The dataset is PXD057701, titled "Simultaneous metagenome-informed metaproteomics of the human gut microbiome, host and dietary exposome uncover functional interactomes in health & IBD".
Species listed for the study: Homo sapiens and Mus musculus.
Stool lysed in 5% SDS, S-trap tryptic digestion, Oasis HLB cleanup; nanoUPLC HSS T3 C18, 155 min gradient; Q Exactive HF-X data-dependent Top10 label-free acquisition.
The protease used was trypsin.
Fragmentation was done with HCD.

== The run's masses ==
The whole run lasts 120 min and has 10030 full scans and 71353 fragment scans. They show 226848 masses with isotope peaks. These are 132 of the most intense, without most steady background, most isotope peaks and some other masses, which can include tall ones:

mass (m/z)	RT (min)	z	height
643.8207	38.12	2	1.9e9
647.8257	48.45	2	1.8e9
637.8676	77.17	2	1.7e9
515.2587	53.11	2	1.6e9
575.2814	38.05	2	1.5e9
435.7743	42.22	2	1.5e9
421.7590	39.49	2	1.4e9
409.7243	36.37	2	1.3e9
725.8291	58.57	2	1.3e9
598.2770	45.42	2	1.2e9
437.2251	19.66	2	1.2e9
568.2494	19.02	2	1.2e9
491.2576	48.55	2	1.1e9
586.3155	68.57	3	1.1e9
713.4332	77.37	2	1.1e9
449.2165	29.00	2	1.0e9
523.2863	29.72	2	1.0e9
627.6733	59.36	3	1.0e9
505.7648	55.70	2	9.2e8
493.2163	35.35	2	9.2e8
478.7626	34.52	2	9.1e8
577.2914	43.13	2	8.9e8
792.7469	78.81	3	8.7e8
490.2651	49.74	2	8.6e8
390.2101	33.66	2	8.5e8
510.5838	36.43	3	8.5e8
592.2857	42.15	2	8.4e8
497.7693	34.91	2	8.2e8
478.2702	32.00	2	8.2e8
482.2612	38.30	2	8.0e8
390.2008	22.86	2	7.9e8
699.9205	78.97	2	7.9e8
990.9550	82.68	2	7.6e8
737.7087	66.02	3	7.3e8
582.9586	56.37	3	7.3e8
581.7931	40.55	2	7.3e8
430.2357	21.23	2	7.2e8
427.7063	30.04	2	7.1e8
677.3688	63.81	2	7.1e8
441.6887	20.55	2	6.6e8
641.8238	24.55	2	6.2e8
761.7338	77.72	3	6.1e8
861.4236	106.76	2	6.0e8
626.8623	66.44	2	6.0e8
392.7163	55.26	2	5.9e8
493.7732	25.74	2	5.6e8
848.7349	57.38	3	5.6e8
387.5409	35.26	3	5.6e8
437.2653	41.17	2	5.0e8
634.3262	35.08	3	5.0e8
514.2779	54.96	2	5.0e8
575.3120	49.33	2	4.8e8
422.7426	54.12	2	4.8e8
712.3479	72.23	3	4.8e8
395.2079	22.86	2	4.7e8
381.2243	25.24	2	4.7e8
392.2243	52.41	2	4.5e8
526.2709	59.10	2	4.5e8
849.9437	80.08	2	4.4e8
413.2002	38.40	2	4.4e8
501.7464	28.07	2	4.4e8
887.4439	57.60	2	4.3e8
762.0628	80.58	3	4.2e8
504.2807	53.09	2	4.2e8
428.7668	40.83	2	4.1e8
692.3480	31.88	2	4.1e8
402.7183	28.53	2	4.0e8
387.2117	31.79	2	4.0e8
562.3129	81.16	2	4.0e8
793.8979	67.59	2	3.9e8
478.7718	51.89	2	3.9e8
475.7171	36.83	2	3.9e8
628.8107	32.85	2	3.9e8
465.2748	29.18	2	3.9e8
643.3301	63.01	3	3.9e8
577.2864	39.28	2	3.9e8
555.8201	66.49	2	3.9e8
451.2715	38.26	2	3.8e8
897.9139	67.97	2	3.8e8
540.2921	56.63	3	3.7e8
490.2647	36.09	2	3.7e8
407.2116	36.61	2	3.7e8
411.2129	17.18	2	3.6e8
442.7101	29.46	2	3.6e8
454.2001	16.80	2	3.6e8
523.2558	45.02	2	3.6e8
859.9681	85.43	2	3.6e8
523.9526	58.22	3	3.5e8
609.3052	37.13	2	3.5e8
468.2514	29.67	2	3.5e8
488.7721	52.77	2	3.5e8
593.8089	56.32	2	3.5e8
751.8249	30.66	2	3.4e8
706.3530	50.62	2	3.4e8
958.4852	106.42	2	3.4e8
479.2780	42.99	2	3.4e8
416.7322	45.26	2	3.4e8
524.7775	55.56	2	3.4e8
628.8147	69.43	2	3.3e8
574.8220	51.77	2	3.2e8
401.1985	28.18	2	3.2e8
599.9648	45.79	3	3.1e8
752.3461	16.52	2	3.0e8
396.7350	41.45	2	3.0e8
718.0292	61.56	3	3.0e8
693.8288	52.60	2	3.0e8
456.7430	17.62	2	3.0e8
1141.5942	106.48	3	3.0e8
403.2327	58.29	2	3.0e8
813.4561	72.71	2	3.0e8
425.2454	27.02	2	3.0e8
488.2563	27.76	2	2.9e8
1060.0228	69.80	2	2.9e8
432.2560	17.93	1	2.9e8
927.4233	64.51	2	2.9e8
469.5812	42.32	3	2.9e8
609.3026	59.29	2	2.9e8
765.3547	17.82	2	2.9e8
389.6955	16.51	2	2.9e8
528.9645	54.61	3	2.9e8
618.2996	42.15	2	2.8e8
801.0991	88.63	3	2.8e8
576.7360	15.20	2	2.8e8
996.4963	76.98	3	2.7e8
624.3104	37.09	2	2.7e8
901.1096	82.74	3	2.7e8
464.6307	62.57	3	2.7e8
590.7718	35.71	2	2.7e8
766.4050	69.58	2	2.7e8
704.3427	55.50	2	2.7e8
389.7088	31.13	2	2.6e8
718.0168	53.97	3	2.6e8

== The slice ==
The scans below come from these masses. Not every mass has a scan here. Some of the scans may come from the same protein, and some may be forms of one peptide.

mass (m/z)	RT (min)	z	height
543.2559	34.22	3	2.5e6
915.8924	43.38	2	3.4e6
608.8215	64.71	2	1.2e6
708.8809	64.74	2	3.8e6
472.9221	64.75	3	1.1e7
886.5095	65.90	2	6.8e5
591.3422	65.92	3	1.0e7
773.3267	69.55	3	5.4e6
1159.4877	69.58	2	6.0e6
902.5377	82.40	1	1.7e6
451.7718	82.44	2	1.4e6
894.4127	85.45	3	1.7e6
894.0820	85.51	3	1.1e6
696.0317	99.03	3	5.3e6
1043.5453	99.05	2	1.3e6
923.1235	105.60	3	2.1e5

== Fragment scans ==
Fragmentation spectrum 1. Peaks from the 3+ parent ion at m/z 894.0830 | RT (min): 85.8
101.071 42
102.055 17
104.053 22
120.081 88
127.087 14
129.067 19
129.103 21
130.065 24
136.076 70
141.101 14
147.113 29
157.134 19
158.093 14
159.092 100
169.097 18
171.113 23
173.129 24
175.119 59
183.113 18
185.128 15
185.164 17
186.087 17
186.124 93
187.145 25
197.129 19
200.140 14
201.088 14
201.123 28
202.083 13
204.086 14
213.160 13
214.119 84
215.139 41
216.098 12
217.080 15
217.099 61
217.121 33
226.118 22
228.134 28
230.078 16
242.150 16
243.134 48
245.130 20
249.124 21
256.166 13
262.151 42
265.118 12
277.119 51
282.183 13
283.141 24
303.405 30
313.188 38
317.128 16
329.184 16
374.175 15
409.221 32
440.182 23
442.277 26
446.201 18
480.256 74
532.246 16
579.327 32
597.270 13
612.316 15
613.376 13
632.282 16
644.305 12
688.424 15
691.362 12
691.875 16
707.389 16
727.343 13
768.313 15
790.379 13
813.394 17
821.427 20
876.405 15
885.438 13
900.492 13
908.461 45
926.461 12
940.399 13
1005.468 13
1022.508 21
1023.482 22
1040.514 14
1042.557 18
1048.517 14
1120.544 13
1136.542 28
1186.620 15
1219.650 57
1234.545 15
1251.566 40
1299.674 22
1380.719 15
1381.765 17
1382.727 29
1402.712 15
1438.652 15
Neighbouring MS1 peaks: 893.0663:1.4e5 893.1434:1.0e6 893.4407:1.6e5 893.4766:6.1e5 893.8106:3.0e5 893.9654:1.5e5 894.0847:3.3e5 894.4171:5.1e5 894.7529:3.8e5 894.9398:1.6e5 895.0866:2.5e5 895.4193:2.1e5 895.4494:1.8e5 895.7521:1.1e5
What each peak is:
- 175.119: y1
- 262.151: y2
- 409.221: y3
- 480.256: y4
- 579.327: y5
- 707.389: y6
- 821.427: y7
- 908.461: y8
- 1022.508: y9
- 1136.542: y10
- 1251.566: y11
- 214.119: b2
- 313.188: b3
- 612.316: b6
- 158.093: y1-NH3
- 1005.468: y9-NH3
- 1234.545: y11-NH3
- 691.362: b7-H2O
- 186.124: a2
- 283.141: int GQP
- 446.201: int PFSN
- 632.282: int PFSNW
- 101.071: immonium Q
- 120.081: immonium F
- 159.092: immonium W
Match: NVVNGQPFSNWWDNNSNQVAFSR
Posterior probability: 0.99

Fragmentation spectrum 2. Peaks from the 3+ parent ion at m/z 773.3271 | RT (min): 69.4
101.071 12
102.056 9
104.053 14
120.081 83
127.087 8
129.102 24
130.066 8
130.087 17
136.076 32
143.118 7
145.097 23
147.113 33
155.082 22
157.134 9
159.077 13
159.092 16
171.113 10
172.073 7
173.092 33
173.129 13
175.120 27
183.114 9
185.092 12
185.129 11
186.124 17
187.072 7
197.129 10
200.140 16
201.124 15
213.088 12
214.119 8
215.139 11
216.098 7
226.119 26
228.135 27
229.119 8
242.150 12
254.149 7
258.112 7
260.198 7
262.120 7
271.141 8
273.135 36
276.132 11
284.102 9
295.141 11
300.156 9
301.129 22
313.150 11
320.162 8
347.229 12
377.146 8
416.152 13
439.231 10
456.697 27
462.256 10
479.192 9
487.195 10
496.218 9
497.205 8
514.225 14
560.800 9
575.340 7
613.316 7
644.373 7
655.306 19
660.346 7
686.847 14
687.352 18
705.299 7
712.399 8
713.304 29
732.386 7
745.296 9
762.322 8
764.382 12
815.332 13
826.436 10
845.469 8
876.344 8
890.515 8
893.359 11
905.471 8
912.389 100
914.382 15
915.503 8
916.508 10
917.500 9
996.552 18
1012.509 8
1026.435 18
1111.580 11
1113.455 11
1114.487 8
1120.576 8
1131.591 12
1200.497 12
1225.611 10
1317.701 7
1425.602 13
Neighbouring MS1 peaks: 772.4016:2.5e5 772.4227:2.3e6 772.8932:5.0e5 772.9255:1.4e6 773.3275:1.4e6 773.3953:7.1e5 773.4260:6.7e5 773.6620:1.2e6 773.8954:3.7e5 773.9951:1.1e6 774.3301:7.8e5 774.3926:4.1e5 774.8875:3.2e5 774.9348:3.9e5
What each peak is:
- 175.120: y1
- 439.231: y3
- 655.306: y5
- 815.332: y6
- 912.389: y7
- 456.697: y7^2+
- 1026.435: y8
- 1113.455: y9
- 1200.497: y10
- 1425.602: y13
- 713.304: y13^2+
- 301.129: b2
- 416.152: b3
- 487.195: b4
- 705.299: b6
- 762.322: b7
- 893.359: b8
- 284.102: b2-NH3
- 745.296: b7-NH3
- 876.344: b8-NH3
- 273.135: a2
- 216.098: int GAS
- 226.119: int PGA
- 276.132: int AFG
- 313.150: int PGAS
- 514.225: int PGASSN
- 102.056: immonium E
- 104.053: immonium M
- 120.081: immonium F
- 136.076: immonium Y
- 159.092: immonium W
Match: NWDAAFGMPGASSNPC(cam)SETYR
Posterior probability: 0.99

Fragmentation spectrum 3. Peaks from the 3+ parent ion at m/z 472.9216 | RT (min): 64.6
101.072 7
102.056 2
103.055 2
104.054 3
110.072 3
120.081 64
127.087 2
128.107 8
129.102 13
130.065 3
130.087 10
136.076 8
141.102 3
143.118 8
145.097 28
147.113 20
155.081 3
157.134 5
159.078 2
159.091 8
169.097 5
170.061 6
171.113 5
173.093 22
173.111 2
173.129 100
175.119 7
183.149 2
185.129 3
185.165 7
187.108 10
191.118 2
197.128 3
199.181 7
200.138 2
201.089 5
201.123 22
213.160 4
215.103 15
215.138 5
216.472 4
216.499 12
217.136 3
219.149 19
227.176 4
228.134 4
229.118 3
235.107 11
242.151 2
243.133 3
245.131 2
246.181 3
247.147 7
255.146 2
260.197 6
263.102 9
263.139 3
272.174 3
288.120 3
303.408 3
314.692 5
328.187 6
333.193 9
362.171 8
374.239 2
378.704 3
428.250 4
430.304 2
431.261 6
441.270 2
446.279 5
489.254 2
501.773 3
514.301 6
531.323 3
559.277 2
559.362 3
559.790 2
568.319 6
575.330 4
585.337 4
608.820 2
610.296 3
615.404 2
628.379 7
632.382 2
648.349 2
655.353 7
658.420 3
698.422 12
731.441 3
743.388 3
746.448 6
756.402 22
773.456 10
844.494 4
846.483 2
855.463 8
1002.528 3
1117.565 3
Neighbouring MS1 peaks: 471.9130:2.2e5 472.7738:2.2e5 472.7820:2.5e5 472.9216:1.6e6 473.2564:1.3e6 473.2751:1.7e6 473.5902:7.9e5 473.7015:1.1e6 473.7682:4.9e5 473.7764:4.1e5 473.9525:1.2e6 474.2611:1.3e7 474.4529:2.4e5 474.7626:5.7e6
What each peak is:
- 147.113: y1
- 260.197: y2
- 374.239: y3
- 431.261: y4
- 568.319: y5
- 655.353: y6
- 756.402: y7
- 378.704: y7^2+
- 855.463: y8
- 1002.528: y9
- 501.773: y9^2+
- 1117.565: y10
- 608.820: y11^2+
- 201.123: b2
- 129.102: y1-H2O
- 130.087: y1-NH3
- 173.129: a2
- 328.187: int IVD
- 362.171: int VDF
- 110.072: immonium H
- 120.081: immonium F
Match: SIVDFVTSHGNIK
Posterior probability: 0.99

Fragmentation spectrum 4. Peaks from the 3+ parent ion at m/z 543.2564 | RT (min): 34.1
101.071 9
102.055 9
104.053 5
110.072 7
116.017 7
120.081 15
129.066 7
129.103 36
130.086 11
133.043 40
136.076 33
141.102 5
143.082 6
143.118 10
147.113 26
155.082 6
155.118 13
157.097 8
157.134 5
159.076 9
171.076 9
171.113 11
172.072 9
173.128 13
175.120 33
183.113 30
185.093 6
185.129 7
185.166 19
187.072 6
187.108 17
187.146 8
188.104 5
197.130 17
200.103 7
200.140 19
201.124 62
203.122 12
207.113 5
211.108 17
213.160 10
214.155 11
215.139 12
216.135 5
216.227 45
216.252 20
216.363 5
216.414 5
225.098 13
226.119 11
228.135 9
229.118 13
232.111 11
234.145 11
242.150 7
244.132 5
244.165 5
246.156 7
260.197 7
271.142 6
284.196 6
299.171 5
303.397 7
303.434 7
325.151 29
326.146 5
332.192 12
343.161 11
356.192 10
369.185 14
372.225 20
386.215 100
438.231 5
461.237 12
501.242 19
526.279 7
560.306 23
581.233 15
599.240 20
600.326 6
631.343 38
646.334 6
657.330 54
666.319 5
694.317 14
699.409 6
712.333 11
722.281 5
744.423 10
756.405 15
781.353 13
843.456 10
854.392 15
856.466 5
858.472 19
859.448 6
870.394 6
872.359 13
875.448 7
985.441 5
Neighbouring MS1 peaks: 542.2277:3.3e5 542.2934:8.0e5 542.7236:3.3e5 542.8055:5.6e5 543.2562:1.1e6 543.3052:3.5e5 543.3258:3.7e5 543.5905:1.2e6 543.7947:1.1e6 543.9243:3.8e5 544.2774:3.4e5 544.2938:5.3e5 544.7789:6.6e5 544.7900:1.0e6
What each peak is:
- 175.120: y1
- 386.215: y3
- 501.242: y4
- 657.330: y6
- 756.405: y7
- 225.098: b2
- 326.146: b3
- 599.240: b6
- 712.333: b7
- 872.359: b8
- 369.185: y3-NH3
- 581.233: b6-H2O
- 694.317: b7-H2O
- 102.055: immonium E
- 110.072: immonium H
- 133.043: immonium C(cam)
Match: SHTEGSLC(cam)VGVDPNR
Posterior probability: 0.99

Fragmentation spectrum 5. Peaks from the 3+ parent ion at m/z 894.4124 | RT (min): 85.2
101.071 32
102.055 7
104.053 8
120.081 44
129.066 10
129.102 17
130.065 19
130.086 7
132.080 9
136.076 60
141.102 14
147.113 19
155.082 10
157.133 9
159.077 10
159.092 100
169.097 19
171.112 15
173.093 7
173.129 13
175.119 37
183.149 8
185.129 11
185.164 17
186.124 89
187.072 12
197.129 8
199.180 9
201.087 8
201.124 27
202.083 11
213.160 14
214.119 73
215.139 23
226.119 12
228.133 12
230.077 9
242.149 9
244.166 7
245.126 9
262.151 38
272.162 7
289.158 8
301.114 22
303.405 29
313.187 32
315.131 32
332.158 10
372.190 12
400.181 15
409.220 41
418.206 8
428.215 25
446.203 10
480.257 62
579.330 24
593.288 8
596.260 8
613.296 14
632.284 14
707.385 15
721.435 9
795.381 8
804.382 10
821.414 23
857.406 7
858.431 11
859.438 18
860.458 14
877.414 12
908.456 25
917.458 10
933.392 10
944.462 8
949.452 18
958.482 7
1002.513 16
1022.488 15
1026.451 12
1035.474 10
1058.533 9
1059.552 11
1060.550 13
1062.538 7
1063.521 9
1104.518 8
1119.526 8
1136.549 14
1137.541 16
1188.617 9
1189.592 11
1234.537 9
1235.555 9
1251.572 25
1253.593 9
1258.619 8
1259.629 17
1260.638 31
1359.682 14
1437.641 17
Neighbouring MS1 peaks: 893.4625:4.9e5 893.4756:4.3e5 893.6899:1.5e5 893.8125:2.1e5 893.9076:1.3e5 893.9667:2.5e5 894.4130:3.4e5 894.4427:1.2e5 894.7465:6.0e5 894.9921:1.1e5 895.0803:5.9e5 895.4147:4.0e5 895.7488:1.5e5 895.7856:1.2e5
Compared with scan 1, the neutral mass is about 0.99 Da heavier. Shared peaks include that scan's y3, y4, y5, y6, y8, y9, y10 and y11. Shifted by that mass: scan 1's b6 to 613.296.
What each peak is:
- 175.119: y1
- 262.151: y2
- 409.220: y3
- 480.257: y4
- 579.330: y5
- 707.385: y6
- 908.456: y8
- 1022.488: y9
- 1136.549: y10
- 1251.572: y11
- 1437.641: y12
- 1234.537: y21^2+
- 214.119: b2
- 313.187: b3
- 428.215: b4
- 613.296: b6
- 857.406: b8
- 944.462: b9
- 245.126: y2-NH3
- 1119.526: y10-NH3
- 1026.451: y17-NH3^2+
- 596.260: b6-NH3
- 186.124: a2
- 171.112: int VA
- 202.083: int SN
- 226.119: int QP
- 228.133: int QV
- 230.077: int DN
- 301.114: int N(deam)GQ
- 332.158: int PFS
- 400.181: int VN(deam)GQ
- 446.203: int PFSN
- 632.284: int PFSNW
- 101.071: immonium Q
- 120.081: immonium F
- 159.092: immonium W
Match: NVVN(deam)GQPFSNWWDNNSNQVAFSR
Posterior probability: 0.99

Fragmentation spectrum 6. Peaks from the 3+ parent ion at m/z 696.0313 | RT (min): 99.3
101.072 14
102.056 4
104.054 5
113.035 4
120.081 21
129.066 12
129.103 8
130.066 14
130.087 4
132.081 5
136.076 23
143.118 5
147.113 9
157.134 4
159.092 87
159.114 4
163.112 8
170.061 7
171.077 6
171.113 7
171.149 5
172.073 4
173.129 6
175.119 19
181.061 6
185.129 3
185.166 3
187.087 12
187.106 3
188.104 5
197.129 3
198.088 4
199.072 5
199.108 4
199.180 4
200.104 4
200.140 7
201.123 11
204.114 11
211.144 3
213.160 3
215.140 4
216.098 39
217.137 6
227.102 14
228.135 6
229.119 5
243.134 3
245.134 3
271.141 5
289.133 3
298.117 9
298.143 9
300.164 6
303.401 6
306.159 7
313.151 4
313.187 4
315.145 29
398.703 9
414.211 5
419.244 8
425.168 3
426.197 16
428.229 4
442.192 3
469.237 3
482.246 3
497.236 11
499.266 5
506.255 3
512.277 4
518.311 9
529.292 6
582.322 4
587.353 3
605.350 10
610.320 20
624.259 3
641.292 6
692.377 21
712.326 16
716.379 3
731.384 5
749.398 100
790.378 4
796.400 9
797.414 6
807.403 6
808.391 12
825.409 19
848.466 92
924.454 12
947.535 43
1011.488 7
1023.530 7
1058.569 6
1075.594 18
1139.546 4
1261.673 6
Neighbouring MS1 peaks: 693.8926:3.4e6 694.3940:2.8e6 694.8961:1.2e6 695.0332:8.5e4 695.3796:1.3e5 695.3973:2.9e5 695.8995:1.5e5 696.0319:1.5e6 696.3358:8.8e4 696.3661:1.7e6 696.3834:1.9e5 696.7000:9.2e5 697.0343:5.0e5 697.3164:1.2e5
What each peak is:
- 175.119: y1
- 306.159: y2
- 419.244: y3
- 518.311: y4
- 605.350: y5
- 692.377: y6
- 749.398: y7
- 848.466: y8
- 947.535: y9
- 1075.594: y10
- 1261.673: y11
- 216.098: b2
- 313.151: b3
- 442.192: b4
- 641.292: b6
- 712.326: b7
- 825.409: b8
- 1011.488: b9
- 1139.546: b10
- 289.133: y2-NH3
- 731.384: y7-H2O
- 1058.569: y10-NH3
- 529.292: y10-H2O^2+
- 198.088: b2-H2O
- 199.072: b2-NH3
- 425.168: b4-NH3
- 624.259: b6-NH3
- 807.403: b8-H2O
- 808.391: b8-NH3
- 188.104: a2
- 797.414: a8
- 157.134: int AL-CO
- 159.114: int SV-CO
- 185.129: int AL
- 185.166: int VI-CO
- 187.106: int SV
- 199.108: int PE-CO
- 200.104: int AQ
- 200.140: int QV-CO
- 213.160: int VI
- 217.137: int IM-CO
- 227.102: int PE
- 228.135: int QV
- 245.134: int IM
- 271.141: int AQA
- 313.187: int QAL
- 315.145: int WQ
- 414.211: int WQV
- 426.197: int PEAQ
- 428.229: int LWQ
- 497.236: int PEAQA
- 499.266: int QALW
- 610.320: int PEAQAL
- 101.072: immonium Q
- 102.056: immonium E
- 104.054: immonium M
- 159.092: immonium W
Match: TNPEAQALWQVVGSSVIMR
Posterior probability: 0.99

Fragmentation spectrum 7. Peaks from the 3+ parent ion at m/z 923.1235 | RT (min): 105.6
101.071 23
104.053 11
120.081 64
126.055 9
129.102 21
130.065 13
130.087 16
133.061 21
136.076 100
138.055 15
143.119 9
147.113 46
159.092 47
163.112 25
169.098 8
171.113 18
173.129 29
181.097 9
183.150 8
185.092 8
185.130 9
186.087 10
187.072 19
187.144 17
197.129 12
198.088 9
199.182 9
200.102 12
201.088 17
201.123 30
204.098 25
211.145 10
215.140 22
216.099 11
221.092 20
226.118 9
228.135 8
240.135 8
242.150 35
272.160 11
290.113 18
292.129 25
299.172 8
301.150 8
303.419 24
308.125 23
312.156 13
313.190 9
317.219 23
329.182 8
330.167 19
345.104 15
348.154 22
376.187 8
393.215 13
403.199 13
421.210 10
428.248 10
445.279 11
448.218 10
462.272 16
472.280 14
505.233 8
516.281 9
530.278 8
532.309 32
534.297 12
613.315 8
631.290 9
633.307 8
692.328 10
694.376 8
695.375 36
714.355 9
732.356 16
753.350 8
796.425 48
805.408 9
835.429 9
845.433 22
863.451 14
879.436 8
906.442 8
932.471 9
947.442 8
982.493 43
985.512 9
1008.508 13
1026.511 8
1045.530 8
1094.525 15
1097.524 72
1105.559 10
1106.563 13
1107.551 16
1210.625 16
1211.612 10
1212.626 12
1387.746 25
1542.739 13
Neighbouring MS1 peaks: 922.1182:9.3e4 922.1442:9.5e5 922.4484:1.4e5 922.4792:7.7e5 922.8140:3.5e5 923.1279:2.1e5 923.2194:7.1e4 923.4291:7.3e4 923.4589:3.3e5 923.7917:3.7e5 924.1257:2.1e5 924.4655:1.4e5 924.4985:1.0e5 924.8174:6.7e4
What each peak is:
- 147.113: y1
- 317.219: y3
- 445.279: y4
- 532.309: y5
- 695.375: y6
- 796.425: y7
- 982.493: y8
- 1097.524: y9
- 1210.625: y10
- 1542.739: y14
- 221.092: b2
- 308.125: b3
- 421.210: b4
- 534.297: b5
- 863.451: b8
- 1026.511: b9
- 129.102: y1-H2O
- 130.087: y1-NH3
- 428.248: y4-NH3
- 290.113: b3-H2O
- 403.199: b4-H2O
- 516.281: b5-H2O
- 732.356: b7-H2O
- 845.433: b8-H2O
- 1008.508: b9-H2O
- 393.215: a4
- 143.119: int GI-CO
- 171.113: int GI
- 173.129: int SI-CO
- 186.087: int QG
- 187.144: int TI-CO
- 197.129: int TI-H2O
- 198.088: int SQ-H2O
- 200.102: int QA
- 201.123: int SI
- 215.140: int TI
- 216.099: int SQ
- 292.129: int YQ
- 299.172: int QGI
- 312.156: int IDT-H2O
- 330.167: int IDT
- 101.071: immonium Q
- 136.076: immonium Y
- 159.092: immonium W
Match: YGSIIDTIYQASGSTIDWTYSQGIK
Posterior probability: 0.99

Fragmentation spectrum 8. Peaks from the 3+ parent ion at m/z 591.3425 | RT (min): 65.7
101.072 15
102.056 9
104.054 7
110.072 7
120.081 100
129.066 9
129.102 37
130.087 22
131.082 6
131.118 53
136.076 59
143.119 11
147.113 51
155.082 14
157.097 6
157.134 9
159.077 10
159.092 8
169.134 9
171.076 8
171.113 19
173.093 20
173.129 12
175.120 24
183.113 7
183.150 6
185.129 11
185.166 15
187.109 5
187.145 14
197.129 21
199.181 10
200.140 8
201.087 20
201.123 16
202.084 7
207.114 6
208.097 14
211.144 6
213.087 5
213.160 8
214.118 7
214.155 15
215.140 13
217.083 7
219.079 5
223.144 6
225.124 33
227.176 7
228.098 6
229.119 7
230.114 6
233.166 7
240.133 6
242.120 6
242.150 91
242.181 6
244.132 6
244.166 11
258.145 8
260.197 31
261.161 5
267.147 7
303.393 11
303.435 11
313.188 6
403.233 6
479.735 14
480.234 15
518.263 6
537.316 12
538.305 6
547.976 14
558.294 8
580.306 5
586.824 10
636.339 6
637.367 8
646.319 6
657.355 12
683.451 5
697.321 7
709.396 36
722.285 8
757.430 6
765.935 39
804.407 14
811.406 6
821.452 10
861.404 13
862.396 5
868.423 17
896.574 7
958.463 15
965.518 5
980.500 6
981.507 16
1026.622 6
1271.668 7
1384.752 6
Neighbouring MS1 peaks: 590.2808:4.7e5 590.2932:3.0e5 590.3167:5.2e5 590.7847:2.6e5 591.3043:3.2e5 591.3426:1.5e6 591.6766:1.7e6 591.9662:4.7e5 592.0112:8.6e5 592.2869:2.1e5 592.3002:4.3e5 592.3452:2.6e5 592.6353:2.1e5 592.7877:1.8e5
What each peak is:
- 147.113: y1
- 260.197: y2
- 683.451: y6
- 896.574: y8
- 637.367: y11^2+
- 709.396: y13^2+
- 765.935: y14^2+
- 242.150: b2
- 129.102: y1-H2O
- 130.087: y1-NH3
- 757.430: y14-NH3^2+
- 821.452: y15-NH3^2+
- 225.124: b2-NH3
- 214.155: a2
- 240.133: int IGS-H2O
- 258.145: int IGS
- 101.072: immonium Q
- 102.056: immonium E
- 120.081: immonium F
Match: IQIGSTFEGRPINVLK
Posterior probability: 0.90

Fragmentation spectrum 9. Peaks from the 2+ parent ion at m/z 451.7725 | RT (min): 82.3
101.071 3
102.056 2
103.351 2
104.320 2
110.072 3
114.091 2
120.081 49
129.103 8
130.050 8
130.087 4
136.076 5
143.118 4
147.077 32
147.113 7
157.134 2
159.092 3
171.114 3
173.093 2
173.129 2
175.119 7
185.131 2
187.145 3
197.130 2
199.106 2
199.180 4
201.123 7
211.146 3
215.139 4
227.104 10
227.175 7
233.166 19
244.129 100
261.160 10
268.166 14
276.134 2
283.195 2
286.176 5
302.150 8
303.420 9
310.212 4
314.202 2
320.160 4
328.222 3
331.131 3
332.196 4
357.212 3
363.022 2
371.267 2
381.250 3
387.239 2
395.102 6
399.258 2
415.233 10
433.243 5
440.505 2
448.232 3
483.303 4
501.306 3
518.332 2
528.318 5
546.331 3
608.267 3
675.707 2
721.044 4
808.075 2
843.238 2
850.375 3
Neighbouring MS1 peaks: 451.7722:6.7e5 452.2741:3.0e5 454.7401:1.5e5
What each peak is:
- 147.077: y1
- 244.129: y2
- 357.212: y3
- 261.160: b2
- 332.196: b3
- 433.243: b4
- 546.331: b5
- 130.050: y1-NH3
- 227.104: y2-NH3
- 415.233: b4-H2O
- 528.318: b5-H2O
- 233.166: a2
- 518.332: a5
- 173.093: int AT
- 187.145: int TL-CO
- 197.130: int TL-H2O
- 199.180: int LL-CO
- 211.146: int LP
- 215.139: int TL
- 227.175: int LL
- 268.166: int ATL-H2O
- 286.176: int ATL
- 302.150: int FAT-H2O
- 310.212: int TLL-H2O
- 320.160: int FAT
- 328.222: int TLL
- 399.258: int ATLL
- 101.071: immonium Q
- 120.081: immonium F
Match: LFATLLPQ
Posterior probability: 0.99

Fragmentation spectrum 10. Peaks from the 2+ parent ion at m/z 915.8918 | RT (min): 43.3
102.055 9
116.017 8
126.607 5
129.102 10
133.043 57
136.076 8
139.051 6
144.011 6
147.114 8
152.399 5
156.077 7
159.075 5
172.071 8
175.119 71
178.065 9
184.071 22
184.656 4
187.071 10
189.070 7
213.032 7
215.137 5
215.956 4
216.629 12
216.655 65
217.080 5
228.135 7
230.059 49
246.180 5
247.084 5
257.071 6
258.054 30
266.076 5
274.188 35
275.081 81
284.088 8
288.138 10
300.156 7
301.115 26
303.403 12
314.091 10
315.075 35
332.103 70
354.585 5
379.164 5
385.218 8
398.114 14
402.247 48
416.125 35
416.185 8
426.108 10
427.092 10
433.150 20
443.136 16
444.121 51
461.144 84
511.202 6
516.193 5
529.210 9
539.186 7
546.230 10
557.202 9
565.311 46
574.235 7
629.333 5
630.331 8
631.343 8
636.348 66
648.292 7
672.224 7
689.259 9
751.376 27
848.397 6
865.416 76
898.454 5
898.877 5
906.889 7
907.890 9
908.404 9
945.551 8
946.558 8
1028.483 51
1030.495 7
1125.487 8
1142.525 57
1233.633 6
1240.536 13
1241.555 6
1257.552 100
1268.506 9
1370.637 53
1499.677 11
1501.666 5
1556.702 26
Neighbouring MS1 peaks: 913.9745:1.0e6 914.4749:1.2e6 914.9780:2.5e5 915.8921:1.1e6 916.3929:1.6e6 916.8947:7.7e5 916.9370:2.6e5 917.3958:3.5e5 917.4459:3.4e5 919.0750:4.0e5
What each peak is:
- 175.119: y1
- 274.188: y2
- 402.247: y3
- 565.311: y4
- 636.348: y5
- 751.376: y6
- 865.416: y7
- 1028.483: y8
- 1142.525: y9
- 1257.552: y10
- 1370.637: y11
- 1499.677: y12
- 1556.702: y13
- 275.081: b2
- 332.103: b3
- 461.144: b4
- 574.235: b5
- 689.259: b6
- 385.218: y3-NH3
- 848.397: y7-NH3
- 1240.536: y10-NH3
- 257.071: b2-H2O
- 258.054: b2-NH3
- 314.091: b3-H2O
- 315.075: b3-NH3
- 443.136: b4-H2O
- 444.121: b4-NH3
- 557.202: b5-NH3
- 133.043: a1
- 247.084: a2
- 433.150: a4
- 906.889: precursor-H2O^2+
- 159.075: int GE-CO
- 172.071: int NG
- 187.071: int GE
- 228.135: int QV
- 300.156: int GEI
- 301.115: int NGE
- 102.055: immonium E
- 136.076: immonium Y
Match: C(cam)NGEIDNYNDAYQVR
Posterior probability: 0.99

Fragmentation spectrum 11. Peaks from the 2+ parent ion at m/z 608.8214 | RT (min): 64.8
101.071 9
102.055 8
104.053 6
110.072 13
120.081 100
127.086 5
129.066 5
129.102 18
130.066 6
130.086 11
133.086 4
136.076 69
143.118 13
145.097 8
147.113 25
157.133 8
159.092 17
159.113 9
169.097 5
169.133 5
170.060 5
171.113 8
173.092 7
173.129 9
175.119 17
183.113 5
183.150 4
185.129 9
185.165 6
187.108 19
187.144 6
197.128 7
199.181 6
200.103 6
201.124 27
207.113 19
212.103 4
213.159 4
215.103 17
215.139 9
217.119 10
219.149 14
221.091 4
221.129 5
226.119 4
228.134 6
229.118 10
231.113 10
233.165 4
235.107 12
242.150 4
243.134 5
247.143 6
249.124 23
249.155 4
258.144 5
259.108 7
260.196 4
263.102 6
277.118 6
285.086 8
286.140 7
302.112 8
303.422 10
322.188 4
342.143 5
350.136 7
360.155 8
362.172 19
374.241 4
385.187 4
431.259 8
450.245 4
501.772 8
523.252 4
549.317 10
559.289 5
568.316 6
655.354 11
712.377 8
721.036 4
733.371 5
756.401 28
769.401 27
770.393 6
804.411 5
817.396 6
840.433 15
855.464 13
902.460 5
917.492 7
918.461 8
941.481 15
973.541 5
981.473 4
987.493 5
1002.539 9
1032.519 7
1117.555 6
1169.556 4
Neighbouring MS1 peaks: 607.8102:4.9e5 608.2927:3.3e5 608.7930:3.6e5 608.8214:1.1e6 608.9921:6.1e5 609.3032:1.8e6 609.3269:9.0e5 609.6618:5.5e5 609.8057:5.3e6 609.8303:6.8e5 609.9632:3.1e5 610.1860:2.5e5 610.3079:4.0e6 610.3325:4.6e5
Compared with scan 3, this peptide measures about 200.11 Da lighter. Shared peaks include scan 3's y4, y5, y6, y7, y8, y9, y9^2+ and y10.
What each peak is:
- 147.113: y1
- 260.196: y2
- 374.241: y3
- 431.259: y4
- 568.316: y5
- 655.354: y6
- 756.401: y7
- 855.464: y8
- 1002.539: y9
- 501.772: y9^2+
- 1117.555: y10
- 559.289: y10^2+
- 215.103: b2
- 362.172: b3
- 129.102: y1-H2O
- 130.086: y1-NH3
- 187.108: a2
- 110.072: immonium H
- 120.081: immonium F
Match: VDFVTSHGNIK
Posterior probability: 0.99

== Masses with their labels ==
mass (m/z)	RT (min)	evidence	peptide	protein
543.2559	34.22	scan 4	SHTEGSLC(cam)VGVDPNR	Cpa1
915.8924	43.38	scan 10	C(cam)NGEIDNYNDAYQVR	Amy2a5
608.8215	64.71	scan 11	VDFVTSHGNIK	Cpa1
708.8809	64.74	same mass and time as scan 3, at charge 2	SIVDFVTSHGNIK	Cpa1
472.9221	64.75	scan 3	SIVDFVTSHGNIK	Cpa1
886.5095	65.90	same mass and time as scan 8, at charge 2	IQIGSTFEGRPINVLK	Cpa1
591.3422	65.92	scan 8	IQIGSTFEGRPINVLK	Cpa1
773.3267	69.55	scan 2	NWDAAFGMPGASSNPC(cam)SETYR	Cpa1
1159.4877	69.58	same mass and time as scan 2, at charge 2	NWDAAFGMPGASSNPC(cam)SETYR	Cpa1
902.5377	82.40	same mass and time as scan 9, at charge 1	LFATLLPQ	Lgals3bp
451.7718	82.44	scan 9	LFATLLPQ	Lgals3bp
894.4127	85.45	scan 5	NVVN(deam)GQPFSNWWDNNSNQVAFSR	Amy2a5
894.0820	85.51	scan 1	NVVNGQPFSNWWDNNSNQVAFSR	Amy2a5
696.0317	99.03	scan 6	TNPEAQALWQVVGSSVIMR	Lgals3bp
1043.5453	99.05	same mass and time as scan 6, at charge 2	TNPEAQALWQVVGSSVIMR	Lgals3bp
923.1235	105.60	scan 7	YGSIIDTIYQASGSTIDWTYSQGIK	Cpa1

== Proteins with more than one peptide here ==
- Scans 1, 5 and 10: 2 peptides of Pancreatic alpha-amylase 2a5 (Amy2a5, P00688, Mus musculus). These scans cover residues 156-170 and 411-433 of its 508 residues.
- Scans 2, 3, 4, 7, 8 and 11: 6 peptides of Carboxypeptidase A1 (Cpa1, Q7TPZ8, Mus musculus). These scans cover residues 146-161, 241-276, 288-300 and 350-374 of its 419 residues.
- Scans 6 and 9: 2 peptides of Galectin-3-binding protein (Lgals3bp, Q07797, Mus musculus). These scans cover residues 178-196 and 246-253 of its 577 residues.